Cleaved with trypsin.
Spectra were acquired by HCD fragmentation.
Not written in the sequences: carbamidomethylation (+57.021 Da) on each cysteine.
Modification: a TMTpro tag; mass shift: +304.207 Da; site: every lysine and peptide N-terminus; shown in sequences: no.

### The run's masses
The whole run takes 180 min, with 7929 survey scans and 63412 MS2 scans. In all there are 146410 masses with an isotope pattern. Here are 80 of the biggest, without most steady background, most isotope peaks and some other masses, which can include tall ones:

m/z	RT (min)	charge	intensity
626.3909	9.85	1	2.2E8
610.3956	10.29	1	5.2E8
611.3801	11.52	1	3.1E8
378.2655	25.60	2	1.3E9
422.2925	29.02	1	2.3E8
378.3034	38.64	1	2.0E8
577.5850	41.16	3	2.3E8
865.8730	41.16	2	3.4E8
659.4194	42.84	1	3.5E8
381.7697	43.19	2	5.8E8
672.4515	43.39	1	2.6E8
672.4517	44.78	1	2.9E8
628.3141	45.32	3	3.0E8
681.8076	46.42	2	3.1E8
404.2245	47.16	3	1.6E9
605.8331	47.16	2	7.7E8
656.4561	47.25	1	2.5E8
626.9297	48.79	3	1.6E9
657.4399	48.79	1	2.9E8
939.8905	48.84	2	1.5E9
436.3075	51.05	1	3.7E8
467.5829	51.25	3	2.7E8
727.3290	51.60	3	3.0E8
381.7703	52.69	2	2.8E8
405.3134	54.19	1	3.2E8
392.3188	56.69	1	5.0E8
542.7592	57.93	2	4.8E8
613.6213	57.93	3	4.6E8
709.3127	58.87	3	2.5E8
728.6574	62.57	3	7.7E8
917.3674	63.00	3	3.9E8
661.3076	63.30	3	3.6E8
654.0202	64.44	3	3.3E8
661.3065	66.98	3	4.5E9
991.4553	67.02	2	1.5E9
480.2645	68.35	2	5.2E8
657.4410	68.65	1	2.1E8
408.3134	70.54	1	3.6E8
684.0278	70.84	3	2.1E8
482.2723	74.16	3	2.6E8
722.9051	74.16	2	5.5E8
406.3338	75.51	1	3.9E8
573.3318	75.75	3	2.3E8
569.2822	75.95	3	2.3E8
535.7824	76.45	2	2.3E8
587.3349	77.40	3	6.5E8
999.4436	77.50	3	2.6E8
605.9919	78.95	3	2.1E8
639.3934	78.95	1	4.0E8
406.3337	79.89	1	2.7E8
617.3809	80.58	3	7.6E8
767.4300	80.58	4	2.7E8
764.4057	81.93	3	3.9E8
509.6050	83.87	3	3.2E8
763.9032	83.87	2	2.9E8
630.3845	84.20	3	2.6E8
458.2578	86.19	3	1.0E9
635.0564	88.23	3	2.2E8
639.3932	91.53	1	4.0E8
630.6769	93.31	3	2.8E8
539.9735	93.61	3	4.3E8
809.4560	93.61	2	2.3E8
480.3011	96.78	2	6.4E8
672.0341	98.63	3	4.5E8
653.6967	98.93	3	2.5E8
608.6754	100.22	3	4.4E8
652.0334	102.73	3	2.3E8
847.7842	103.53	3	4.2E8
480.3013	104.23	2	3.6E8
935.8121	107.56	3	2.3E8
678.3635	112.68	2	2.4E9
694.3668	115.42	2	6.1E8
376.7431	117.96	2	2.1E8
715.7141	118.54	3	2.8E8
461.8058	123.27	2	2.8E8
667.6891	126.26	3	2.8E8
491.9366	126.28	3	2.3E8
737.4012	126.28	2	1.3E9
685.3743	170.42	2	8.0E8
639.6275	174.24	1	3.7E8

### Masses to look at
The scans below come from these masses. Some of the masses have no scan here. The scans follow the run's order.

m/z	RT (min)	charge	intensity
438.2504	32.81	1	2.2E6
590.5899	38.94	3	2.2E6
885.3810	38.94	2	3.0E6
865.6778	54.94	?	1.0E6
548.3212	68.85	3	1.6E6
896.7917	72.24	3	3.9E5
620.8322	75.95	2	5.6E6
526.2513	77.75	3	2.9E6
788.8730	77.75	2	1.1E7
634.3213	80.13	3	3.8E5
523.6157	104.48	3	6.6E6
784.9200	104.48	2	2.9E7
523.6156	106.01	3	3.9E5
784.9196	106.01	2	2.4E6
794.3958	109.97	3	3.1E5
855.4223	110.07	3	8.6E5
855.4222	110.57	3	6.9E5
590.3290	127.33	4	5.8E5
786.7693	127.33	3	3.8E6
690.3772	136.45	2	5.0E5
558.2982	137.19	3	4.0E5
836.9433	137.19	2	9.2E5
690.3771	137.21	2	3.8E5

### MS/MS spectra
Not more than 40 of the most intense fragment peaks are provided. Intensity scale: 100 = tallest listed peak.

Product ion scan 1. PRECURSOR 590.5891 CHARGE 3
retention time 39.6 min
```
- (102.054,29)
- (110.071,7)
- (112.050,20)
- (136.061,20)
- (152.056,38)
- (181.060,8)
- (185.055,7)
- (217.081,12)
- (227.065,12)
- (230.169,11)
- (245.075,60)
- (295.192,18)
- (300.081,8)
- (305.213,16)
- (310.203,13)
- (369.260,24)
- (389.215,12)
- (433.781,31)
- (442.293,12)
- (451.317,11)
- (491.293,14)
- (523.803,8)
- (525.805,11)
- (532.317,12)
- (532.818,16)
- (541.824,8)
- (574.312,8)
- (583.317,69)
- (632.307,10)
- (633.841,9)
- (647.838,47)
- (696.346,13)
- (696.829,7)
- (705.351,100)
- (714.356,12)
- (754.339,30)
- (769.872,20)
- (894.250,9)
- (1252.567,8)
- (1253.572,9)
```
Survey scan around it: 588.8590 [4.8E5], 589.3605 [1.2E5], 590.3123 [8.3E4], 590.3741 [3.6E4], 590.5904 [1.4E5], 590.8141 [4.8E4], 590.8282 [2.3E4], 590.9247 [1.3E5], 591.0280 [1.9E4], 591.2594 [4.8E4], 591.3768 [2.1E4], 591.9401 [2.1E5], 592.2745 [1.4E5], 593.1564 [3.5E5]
Suggested sequence: KEDS(+79.97)DEDED
Estimated probability: 99%
Fragment matches:
ion	m/z
imm(E)	102.054
y2-H2O	245.075
whole tag	305.213
b1^2+	369.260
b2^2+	433.781
b3^2+	491.293
b4-H3PO4^2+	525.805
b5-H3PO4^2+	583.317
b5^2+	632.307
b6-H3PO4^2+	647.838
b6^2+	696.829
b7-H3PO4^2+	705.351
b7^2+	754.339
b8-H3PO4^2+	769.872

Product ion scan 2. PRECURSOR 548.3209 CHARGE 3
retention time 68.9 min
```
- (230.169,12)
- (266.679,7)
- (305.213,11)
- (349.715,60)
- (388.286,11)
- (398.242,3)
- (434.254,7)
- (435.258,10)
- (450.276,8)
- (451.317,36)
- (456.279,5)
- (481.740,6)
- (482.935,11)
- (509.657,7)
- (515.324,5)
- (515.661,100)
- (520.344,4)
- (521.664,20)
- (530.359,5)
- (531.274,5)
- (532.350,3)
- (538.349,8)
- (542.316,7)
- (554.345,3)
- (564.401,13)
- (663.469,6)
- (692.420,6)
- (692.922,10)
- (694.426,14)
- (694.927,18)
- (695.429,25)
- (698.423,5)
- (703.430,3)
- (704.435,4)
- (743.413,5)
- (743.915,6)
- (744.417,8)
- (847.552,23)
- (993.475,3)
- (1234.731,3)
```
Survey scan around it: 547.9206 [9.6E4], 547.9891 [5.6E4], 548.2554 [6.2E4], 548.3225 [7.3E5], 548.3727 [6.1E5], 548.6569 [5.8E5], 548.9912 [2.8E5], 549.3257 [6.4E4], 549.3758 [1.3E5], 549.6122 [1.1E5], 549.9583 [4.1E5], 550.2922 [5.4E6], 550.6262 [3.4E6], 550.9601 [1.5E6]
Suggested sequence: ARPS(+79.97)PSVIK
Estimated probability: 98%
Fragment matches:
ion	m/z
b2^2+	266.679
whole tag	305.213
b4-H3PO4^2+	349.715
b5-H3PO4^2+	398.242
y1	451.317
b6-H2O^2+	481.740
b2-NH3	515.324
prec-H3PO4^3+	515.661
b7-H2O^2+	531.274
b2	532.350
prec-H2O^3+	542.316
y2	564.401
y3	663.469
b4-H3PO4	698.423
y5	847.552

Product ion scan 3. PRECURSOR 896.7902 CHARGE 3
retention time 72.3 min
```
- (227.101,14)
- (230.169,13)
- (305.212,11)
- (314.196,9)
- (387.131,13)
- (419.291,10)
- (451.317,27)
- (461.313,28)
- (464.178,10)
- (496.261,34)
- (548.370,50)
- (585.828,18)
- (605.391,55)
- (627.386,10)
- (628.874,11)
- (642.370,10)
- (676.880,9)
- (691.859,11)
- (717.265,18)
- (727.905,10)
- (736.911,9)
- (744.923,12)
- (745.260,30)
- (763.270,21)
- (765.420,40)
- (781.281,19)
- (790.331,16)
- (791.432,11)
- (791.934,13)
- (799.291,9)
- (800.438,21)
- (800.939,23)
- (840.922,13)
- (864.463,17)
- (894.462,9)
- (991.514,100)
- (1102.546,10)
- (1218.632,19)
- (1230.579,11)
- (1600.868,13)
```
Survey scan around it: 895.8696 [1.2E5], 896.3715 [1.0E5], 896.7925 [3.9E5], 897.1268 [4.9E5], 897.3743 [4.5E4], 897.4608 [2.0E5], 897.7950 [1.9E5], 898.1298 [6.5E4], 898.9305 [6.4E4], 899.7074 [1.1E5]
Suggested sequence: RPS(+79.97)VTQGTGLSTQPECGPK
Estimated probability: 90%
Other contenders: RPSVTQGT(+79.97)GLSTQPECGPK (prob. 5%)
The fragments leave the site open.
Fragment matches, taking the likeliest candidate:
ion	m/z
int. PE	227.101
whole tag	305.212
b3-H3PO4^2+	314.196
int. PEC	387.131
y1	451.317
b1	461.313
y6^2+	496.261
y2	548.370
b9-H3PO4^2+	585.828
y3	605.391
b3-H3PO4	627.386
b10-H3PO4^2+	642.370
y4	765.420
b13-H3PO4^2+	800.438
b13-H3PO4^2+ isotope	800.939
y5	894.462
y6	991.514
y7-NH3	1102.546

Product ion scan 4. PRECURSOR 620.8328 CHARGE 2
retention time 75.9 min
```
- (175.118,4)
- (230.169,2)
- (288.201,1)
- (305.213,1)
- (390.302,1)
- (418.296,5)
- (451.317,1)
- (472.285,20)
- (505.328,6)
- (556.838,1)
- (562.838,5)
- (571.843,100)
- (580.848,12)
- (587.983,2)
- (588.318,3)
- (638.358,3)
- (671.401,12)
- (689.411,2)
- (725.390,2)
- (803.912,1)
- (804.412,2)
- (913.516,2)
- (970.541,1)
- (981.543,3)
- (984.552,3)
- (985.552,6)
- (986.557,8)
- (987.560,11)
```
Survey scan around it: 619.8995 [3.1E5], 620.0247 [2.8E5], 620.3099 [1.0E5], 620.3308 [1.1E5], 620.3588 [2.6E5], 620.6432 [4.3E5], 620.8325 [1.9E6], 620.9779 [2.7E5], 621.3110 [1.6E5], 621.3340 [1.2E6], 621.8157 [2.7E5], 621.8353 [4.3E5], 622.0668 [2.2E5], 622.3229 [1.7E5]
Suggested sequence: LSPS(+79.97)PSLR
Estimated probability: 95%
Fragment matches:
ion	m/z
y1	175.118
y2	288.201
whole tag	305.213
a1	390.302
b1	418.296
y4	472.285
b2	505.328
prec-H3PO4^2+	571.843
y6-H3PO4	638.358
b4-H3PO4	671.401
y7-H3PO4	725.390

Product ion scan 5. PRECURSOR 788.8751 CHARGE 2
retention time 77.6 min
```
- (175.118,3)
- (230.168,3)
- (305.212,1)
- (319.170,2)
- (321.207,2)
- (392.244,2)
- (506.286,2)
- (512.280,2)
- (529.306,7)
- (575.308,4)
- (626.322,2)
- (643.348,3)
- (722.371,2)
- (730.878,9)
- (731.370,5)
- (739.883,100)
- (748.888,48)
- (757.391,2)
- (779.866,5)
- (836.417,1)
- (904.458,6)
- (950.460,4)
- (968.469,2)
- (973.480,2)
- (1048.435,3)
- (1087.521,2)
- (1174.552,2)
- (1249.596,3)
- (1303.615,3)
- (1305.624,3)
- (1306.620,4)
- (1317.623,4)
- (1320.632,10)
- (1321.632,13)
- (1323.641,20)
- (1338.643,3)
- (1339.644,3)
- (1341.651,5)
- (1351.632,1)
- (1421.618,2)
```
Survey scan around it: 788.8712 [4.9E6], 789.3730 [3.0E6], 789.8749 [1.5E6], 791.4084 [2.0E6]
Suggested sequence: SNS(+79.97)FNNPLGSR
Estimated probability: 99%
Fragment matches:
ion	m/z
y1	175.118
whole tag	305.212
y3	319.170
b1	392.244
b2	506.286
y5-NH3	512.280
y5	529.306
b3-H3PO4	575.308
y6-NH3	626.322
y6	643.348
b4-H3PO4	722.371
prec-H3PO4^2+	739.883
y7	757.391
prec-H2O^2+	779.866
b5-H3PO4	836.417
y8	904.458
b6-H3PO4	950.460
y9-H3PO4	973.480
b6	1048.435
y10-H3PO4	1087.521

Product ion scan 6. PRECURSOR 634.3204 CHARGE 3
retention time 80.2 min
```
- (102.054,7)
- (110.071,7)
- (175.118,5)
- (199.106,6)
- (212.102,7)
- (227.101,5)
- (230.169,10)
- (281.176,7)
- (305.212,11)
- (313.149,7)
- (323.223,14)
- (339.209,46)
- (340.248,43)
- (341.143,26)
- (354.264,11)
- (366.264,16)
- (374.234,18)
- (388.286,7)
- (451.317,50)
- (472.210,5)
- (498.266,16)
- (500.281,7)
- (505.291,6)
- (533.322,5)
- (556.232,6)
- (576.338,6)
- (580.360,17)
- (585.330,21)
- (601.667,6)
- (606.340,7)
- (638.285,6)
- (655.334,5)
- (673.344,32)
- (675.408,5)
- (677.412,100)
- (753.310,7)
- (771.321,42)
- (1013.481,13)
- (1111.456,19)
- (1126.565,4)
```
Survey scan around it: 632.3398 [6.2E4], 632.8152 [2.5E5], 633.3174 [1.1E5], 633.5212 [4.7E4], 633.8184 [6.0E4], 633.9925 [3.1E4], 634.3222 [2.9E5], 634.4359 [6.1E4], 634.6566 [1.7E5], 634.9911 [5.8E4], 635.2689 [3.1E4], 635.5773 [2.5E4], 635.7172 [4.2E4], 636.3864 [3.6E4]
Suggested sequence: S(+79.97)PSDPGGELPEK
Estimated probability: 99%
Fragment matches:
ion	m/z
imm(E)	102.054
int. PE-CO	199.106
int. PGG	212.102
int. PE	227.101
whole tag	305.212
y3^2+	339.209
int. PGGE	341.143
y1	451.317
b1	472.210
y2	580.360
prec-H3PO4^3+	601.667
b3-H2O	638.285
b4-H3PO4	673.344
y3	677.412
b4-H2O	753.310
b4	771.321
b8-H3PO4	1013.481
b8	1111.456
b9-H3PO4	1126.565

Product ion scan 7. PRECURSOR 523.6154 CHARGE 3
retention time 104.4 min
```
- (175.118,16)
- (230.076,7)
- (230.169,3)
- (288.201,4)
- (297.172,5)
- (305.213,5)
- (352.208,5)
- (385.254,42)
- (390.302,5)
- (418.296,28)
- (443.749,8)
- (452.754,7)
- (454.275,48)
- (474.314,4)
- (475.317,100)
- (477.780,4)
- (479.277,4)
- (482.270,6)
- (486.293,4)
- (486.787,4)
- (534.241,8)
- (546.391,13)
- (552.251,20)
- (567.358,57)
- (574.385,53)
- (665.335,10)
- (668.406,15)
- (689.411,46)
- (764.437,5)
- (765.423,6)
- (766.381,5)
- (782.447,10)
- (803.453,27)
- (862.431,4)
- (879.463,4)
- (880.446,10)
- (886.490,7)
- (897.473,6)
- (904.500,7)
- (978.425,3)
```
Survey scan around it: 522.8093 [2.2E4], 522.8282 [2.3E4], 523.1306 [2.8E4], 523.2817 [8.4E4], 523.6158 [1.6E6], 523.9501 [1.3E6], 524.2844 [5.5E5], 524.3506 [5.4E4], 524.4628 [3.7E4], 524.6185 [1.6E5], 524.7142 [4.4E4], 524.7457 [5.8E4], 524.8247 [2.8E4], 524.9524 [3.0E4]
Suggested sequence: LGVDNTLS(+79.97)PIR
Estimated probability: 99%
Fragment matches:
ion	m/z
y1	175.118
int. DN	230.076
y2	288.201
whole tag	305.213
y3	385.254
a1	390.302
b1	418.296
y4-H3PO4	454.275
b2	475.317
y4-H2O	534.241
a3	546.391
y4	552.251
y5-H3PO4	567.358
b3	574.385
y5	665.335
y6-H3PO4	668.406
b4	689.411
y6	766.381
y7-H3PO4	782.447
b5	803.453
b6-H2O	886.490
y8-H3PO4	897.473
b6	904.500
y8-NH3	978.425

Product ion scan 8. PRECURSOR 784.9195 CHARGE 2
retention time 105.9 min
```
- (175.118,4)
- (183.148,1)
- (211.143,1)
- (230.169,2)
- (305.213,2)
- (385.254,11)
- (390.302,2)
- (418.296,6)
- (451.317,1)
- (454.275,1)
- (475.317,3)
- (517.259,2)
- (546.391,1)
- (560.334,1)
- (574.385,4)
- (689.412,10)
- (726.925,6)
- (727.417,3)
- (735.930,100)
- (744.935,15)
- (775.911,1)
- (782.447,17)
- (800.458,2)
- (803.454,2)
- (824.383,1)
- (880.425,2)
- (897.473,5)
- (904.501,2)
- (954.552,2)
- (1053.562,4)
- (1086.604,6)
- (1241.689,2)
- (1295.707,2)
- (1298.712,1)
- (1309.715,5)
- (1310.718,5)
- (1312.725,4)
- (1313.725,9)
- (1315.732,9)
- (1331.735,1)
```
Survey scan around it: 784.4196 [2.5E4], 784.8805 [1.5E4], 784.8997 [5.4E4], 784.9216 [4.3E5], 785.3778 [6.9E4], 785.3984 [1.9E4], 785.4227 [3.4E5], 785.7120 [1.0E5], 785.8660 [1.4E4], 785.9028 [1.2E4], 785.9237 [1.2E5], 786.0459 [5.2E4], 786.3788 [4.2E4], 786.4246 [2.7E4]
Same neutral mass as scan 7, in a different charge state. Recurring here: that scan's b1, b2, b3, b4, b5, b6, y1 and y3.
Suggested sequence: LGVDNTLS(+79.97)PIR
Estimated probability: 99%
Fragment matches:
ion	m/z
y1	175.118
int. PI-CO	183.148
int. PI	211.143
whole tag	305.213
y3	385.254
a1	390.302
b1	418.296
y4-H3PO4	454.275
b2	475.317
a3	546.391
b3	574.385
b4	689.412
prec-H3PO4^2+	735.930
prec-H2O^2+	775.911
y7-H3PO4	782.447
b5	803.454
y7	880.425
y8-H3PO4	897.473
b6	904.501
y10-H3PO4	1053.562
b8-H3PO4	1086.604

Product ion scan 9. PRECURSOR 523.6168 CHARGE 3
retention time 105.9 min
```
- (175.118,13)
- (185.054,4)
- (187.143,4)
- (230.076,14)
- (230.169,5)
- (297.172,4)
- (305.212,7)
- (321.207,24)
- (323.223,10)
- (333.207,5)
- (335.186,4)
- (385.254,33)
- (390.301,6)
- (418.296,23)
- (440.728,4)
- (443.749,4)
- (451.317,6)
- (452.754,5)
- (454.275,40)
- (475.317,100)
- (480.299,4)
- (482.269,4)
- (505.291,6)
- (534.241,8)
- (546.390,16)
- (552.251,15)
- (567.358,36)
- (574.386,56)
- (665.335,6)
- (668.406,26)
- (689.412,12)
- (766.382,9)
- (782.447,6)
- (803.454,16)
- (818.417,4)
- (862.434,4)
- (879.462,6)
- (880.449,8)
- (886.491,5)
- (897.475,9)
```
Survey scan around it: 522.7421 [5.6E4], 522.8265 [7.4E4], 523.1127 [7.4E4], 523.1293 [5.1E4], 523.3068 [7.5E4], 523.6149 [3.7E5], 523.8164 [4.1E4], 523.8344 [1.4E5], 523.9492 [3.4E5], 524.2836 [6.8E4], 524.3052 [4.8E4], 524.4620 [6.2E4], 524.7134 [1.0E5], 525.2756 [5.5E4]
Same neutral mass as scan 8, at another charge and at about the same time. Shared peaks include scan 8's b1, b2, b3, b4, b5, y1 and y3.
Suggested sequence: LGVDNTLS(+79.97)PIR
Estimated probability: 98%
Fragment matches:
ion	m/z
y1	175.118
int. DN	230.076
whole tag	305.212
y3	385.254
a1	390.301
b1	418.296
y4-H3PO4	454.275
b2	475.317
y4-H2O	534.241
a3	546.390
y4	552.251
y5-H3PO4	567.358
b3	574.386
y5	665.335
y6-H3PO4	668.406
b4	689.412
y6	766.382
y7-H3PO4	782.447
b5	803.454
b6-H2O	886.491
y8-H3PO4	897.475

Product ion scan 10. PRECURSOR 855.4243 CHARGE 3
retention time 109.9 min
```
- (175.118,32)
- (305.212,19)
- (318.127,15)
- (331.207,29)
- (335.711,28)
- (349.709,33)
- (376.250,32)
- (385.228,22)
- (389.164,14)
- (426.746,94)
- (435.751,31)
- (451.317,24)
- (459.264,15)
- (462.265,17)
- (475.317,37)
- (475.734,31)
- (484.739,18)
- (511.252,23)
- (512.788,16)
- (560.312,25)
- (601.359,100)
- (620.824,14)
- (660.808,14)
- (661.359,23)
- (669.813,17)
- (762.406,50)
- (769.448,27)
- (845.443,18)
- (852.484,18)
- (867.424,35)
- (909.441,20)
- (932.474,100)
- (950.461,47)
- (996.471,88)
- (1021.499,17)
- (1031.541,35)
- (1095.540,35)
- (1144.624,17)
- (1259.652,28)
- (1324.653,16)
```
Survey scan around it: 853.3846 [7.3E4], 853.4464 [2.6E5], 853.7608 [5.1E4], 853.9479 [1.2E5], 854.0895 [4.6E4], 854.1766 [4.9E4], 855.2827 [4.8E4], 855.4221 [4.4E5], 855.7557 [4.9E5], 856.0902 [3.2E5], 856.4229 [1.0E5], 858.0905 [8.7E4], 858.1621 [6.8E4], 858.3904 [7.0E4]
Suggested sequence: AVGS(+79.97)PATATTDLVSM(+15.99)TTTQGVR
Estimated probability: 95%
Fragment matches:
ion	m/z
y1	175.118
whole tag	305.212
int. TTD	318.127
y3	331.207
b1	376.250
int. ATTD	389.164
y4	459.264
b2	475.317
y5	560.312
b4-H3PO4	601.359
y6	661.359
y7	762.406
b6-H3PO4	769.448
y8-CH4SO	845.443
b6	867.424
y8	909.441
y9-CH4SO	932.474
b7-H2O	950.461
y9	996.471
b8-H2O	1021.499
y10-CH4SO	1031.541
y10	1095.540
y11-CH4SO	1144.624
y12-CH4SO	1259.652

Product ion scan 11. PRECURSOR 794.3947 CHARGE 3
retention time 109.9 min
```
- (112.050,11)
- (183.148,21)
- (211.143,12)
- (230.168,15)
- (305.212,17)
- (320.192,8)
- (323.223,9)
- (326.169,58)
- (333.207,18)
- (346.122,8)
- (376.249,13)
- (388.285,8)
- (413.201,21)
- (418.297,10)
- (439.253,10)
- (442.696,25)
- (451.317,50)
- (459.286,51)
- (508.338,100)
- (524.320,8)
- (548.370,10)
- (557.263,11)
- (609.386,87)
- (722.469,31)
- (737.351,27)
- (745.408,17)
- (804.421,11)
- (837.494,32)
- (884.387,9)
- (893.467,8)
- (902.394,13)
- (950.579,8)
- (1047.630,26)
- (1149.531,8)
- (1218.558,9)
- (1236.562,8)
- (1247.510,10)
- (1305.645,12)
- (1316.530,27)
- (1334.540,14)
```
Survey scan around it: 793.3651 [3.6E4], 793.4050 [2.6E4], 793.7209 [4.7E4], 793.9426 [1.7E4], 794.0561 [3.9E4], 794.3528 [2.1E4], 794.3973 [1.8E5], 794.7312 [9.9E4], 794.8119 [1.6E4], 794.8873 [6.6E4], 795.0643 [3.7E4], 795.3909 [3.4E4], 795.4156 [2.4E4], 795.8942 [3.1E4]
Suggested sequence: AT(+79.97)PTM(+15.99)SEESPLDLTGK
Estimated probability: 99%
Fragment matches:
ion	m/z
int. PL-CO	183.148
int. PL	211.143
whole tag	305.212
int. PLD	326.169
int. SEE	346.122
b1	376.249
int. SPLD	413.201
int. PLDL	439.253
y1	451.317
b2-H3PO4	459.286
y2	508.338
y7^2+	524.320
b2	557.263
y3	609.386
y4	722.469
b4-H2O	737.351
b5-H3PO4	804.421
y5	837.494
b5-H2O	884.387
b5	902.394
y6	950.579
y7	1047.630
b8-H3PO4	1149.531
b9-H3PO4	1236.562
b8	1247.510
b9-H2O	1316.530
b9	1334.540

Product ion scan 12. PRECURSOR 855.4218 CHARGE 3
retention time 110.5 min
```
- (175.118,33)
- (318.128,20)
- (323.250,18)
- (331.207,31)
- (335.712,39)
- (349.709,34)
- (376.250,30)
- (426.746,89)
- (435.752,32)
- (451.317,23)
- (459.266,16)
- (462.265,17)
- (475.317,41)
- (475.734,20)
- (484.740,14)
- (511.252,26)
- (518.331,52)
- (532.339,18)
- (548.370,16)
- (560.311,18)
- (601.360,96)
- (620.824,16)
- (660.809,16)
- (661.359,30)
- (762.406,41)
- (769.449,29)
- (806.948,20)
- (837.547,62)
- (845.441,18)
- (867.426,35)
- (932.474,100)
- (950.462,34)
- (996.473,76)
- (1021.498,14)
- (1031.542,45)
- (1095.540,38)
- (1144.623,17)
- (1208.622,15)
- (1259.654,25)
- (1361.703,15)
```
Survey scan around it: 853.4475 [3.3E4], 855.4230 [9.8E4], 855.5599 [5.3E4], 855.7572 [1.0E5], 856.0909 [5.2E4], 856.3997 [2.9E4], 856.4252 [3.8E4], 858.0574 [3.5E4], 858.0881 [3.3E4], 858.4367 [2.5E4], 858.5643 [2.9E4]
Same precursor as scan 10. The peaks in common include that scan's y1, y3, y4, y5, y6, y7, y9 and y10.
Suggested sequence: AVGS(+79.97)PATATTDLVSM(+15.99)TTTQGVR
Estimated probability: 99%
Fragment matches:
ion	m/z
y1	175.118
int. TTD	318.128
y3	331.207
b1	376.250
y4	459.266
b2	475.317
b3	532.339
y5	560.311
b4-H3PO4	601.360
y6	661.359
y7	762.406
b6-H3PO4	769.449
y8-CH4SO	845.441
b6	867.426
y9-CH4SO	932.474
b7-H2O	950.462
y9	996.473
b8-H2O	1021.498
y10-CH4SO	1031.542
y10	1095.540
y11-CH4SO	1144.623
y11	1208.622
y12-CH4SO	1259.654

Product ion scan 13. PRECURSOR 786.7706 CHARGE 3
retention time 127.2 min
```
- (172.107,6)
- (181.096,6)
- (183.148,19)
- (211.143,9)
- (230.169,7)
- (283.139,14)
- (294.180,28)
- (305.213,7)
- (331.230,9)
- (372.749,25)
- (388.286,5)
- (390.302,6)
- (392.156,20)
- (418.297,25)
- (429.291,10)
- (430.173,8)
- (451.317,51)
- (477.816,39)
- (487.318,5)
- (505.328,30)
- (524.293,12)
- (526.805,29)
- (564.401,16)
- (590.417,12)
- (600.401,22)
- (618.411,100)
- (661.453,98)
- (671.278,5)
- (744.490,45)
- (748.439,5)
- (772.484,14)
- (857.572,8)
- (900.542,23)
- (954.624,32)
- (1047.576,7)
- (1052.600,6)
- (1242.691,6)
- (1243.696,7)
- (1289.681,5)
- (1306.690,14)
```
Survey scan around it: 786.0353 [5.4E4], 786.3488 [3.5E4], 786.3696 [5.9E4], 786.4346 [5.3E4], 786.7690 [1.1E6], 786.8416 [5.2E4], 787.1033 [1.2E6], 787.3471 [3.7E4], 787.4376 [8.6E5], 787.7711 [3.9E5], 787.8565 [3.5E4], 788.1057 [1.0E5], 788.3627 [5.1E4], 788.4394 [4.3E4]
Suggested sequence: ISLPGQM(+15.99)TGTPIT(+79.97)PLK
Estimated probability: 99%
Fragment matches:
ion	m/z
int. LP-CO	183.148
int. LP	211.143
int. PGQ	283.139
whole tag	305.213
y3^2+	331.230
y4-H3PO4^2+	372.749
a1	390.302
int. PIT(+79.97)	392.156
b1	418.297
y5-H3PO4^2+	429.291
int. PGQM(+15.99)	430.173
y1	451.317
y6-H3PO4^2+	477.816
b2-H2O	487.318
b2	505.328
y6^2+	526.805
y2	564.401
a3	590.417
b3-H2O	600.401
b3	618.411
y3	661.453
y4-H3PO4	744.490
b5	772.484
y5-H3PO4	857.572
b6	900.542
y6-H3PO4	954.624
b7	1047.576
y6	1052.600
b10-CH4SO	1242.691
b10-CH4SO isotope	1243.696
b10	1306.690

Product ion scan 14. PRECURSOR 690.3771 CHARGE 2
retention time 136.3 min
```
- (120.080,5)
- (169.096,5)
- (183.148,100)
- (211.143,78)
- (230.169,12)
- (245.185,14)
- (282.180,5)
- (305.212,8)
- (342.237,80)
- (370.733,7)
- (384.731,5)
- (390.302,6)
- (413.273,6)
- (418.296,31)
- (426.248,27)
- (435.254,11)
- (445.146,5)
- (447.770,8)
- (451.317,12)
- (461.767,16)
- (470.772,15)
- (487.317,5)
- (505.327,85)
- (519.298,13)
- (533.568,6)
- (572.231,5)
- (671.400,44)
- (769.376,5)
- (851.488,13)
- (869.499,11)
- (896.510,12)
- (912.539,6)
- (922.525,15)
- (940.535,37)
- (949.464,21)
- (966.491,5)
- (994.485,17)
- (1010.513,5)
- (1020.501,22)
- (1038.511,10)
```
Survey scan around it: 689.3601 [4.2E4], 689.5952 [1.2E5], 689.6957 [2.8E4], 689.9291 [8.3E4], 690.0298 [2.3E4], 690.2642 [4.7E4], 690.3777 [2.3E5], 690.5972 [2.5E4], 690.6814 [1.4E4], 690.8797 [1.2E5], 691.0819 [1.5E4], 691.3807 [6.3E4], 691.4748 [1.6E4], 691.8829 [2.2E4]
Suggested sequence: LSPS(+79.97)PTAPIL
Estimated probability: 99%
Fragment matches:
ion	m/z
int. AP	169.096
int. PI-CO	183.148
int. PI	211.143
y2	245.185
int. API	282.180
whole tag	305.212
y3	342.237
a1	390.302
y4	413.273
b1	418.296
b2-H2O	487.317
b2	505.327
b4-H3PO4	671.400
b4	769.376
b6-H3PO4	869.499
b7-H3PO4	940.535
b6-H2O	949.464
a7	1010.513
b7-H2O	1020.501
b7	1038.511

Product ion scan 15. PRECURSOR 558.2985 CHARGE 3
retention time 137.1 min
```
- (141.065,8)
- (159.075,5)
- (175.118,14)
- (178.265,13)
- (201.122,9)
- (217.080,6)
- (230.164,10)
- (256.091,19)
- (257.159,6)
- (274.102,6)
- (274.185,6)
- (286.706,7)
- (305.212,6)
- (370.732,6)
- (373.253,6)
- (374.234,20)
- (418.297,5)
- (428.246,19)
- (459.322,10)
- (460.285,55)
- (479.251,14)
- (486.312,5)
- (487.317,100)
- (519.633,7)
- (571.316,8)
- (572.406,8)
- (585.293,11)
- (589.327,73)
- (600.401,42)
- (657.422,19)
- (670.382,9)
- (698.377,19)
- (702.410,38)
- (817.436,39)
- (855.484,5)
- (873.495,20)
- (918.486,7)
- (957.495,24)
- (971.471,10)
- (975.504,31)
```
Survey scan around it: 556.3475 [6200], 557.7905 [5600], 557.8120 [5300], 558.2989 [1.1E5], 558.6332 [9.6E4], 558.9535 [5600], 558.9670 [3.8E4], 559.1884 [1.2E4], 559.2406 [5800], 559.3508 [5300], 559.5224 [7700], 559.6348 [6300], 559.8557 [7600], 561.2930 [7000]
Suggested sequence: S(+79.97)LLGTDLESVVR
Estimated probability: 99%
Fragment matches:
ion	m/z
int. GT-H2O	141.065
int. GT	159.075
y1	175.118
int. TD	217.080
int. GTD-H2O	256.091
y2-NH3	257.159
int. GTD	274.102
y2	274.185
whole tag	305.212
y3	373.253
y4	460.285
y9-H2O^2+	479.251
b2-H3PO4	487.317
y5-H2O	571.316
b2	585.293
y5	589.327
b3-H3PO4	600.401
b4-H3PO4	657.422
a3	670.382
b3	698.377
y6	702.410
y7	817.436
b6-H3PO4	873.495
y8	918.486
y9-H2O	957.495
b6	971.471
y9	975.504

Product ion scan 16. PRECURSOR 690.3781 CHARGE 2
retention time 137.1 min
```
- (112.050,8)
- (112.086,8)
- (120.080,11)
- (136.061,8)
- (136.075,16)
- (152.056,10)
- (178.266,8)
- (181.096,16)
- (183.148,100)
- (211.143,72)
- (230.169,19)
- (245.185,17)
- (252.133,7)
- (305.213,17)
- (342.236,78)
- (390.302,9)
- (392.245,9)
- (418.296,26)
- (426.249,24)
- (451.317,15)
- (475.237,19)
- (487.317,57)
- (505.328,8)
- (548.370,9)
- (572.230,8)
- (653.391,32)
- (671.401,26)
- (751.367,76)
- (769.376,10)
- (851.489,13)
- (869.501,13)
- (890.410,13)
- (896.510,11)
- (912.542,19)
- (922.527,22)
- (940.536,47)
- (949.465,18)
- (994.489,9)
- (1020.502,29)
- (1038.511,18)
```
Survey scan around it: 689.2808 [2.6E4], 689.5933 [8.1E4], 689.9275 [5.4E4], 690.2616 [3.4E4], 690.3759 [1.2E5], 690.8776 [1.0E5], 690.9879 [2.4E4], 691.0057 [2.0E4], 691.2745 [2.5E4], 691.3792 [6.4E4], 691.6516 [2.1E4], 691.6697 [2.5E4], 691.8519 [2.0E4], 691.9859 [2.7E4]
The same precursor as scan 14. A modification may sit on another residue here, which would move the fragments between the two sites. Recurring here: that scan's b1, b4, b7, y2 and y3.
Suggested sequence: LS(+79.97)PSPTAPIL
Estimated probability: 60%
Other contenders: LSPS(+79.97)PTAPIL (prob. 35%)
The fragments leave the site open.
Fragment matches, taking the likeliest candidate:
ion	m/z
int. PI-CO	183.148
int. PI	211.143
y2	245.185
whole tag	305.213
y3	342.236
a1	390.302
b1	418.296
b2-H3PO4	487.317
b4-H3PO4	671.401
b4-H2O	751.367
b4	769.376
b6-H3PO4	869.501
b7-H3PO4	940.536
b6-H2O	949.465
b7-H2O	1020.502
b7	1038.511

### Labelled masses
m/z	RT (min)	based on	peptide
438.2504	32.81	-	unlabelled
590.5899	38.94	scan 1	KEDS(+79.97)DEDED
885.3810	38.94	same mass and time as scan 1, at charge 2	KEDS(+79.97)DEDED
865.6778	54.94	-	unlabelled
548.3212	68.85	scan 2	ARPS(+79.97)PSVIK
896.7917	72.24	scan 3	RPS(+79.97)VTQGTGLSTQPECGPK (site uncertain)
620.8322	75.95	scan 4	LSPS(+79.97)PSLR
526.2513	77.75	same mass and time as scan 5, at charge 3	SNS(+79.97)FNNPLGSR
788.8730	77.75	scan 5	SNS(+79.97)FNNPLGSR
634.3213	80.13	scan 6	S(+79.97)PSDPGGELPEK
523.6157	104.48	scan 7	LGVDNTLS(+79.97)PIR
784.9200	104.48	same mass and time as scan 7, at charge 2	LGVDNTLS(+79.97)PIR
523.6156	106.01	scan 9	LGVDNTLS(+79.97)PIR
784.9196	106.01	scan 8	LGVDNTLS(+79.97)PIR
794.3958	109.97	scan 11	AT(+79.97)PTM(+15.99)SEESPLDLTGK
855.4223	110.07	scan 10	AVGS(+79.97)PATATTDLVSM(+15.99)TTTQGVR
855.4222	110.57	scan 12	AVGS(+79.97)PATATTDLVSM(+15.99)TTTQGVR
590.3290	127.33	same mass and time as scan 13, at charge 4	ISLPGQM(+15.99)TGTPIT(+79.97)PLK
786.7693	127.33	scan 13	ISLPGQM(+15.99)TGTPIT(+79.97)PLK
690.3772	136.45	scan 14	LSPS(+79.97)PTAPIL
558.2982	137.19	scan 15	S(+79.97)LLGTDLESVVR
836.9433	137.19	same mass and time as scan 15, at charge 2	S(+79.97)LLGTDLESVVR
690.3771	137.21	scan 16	LS(+79.97)PSPTAPIL (site uncertain)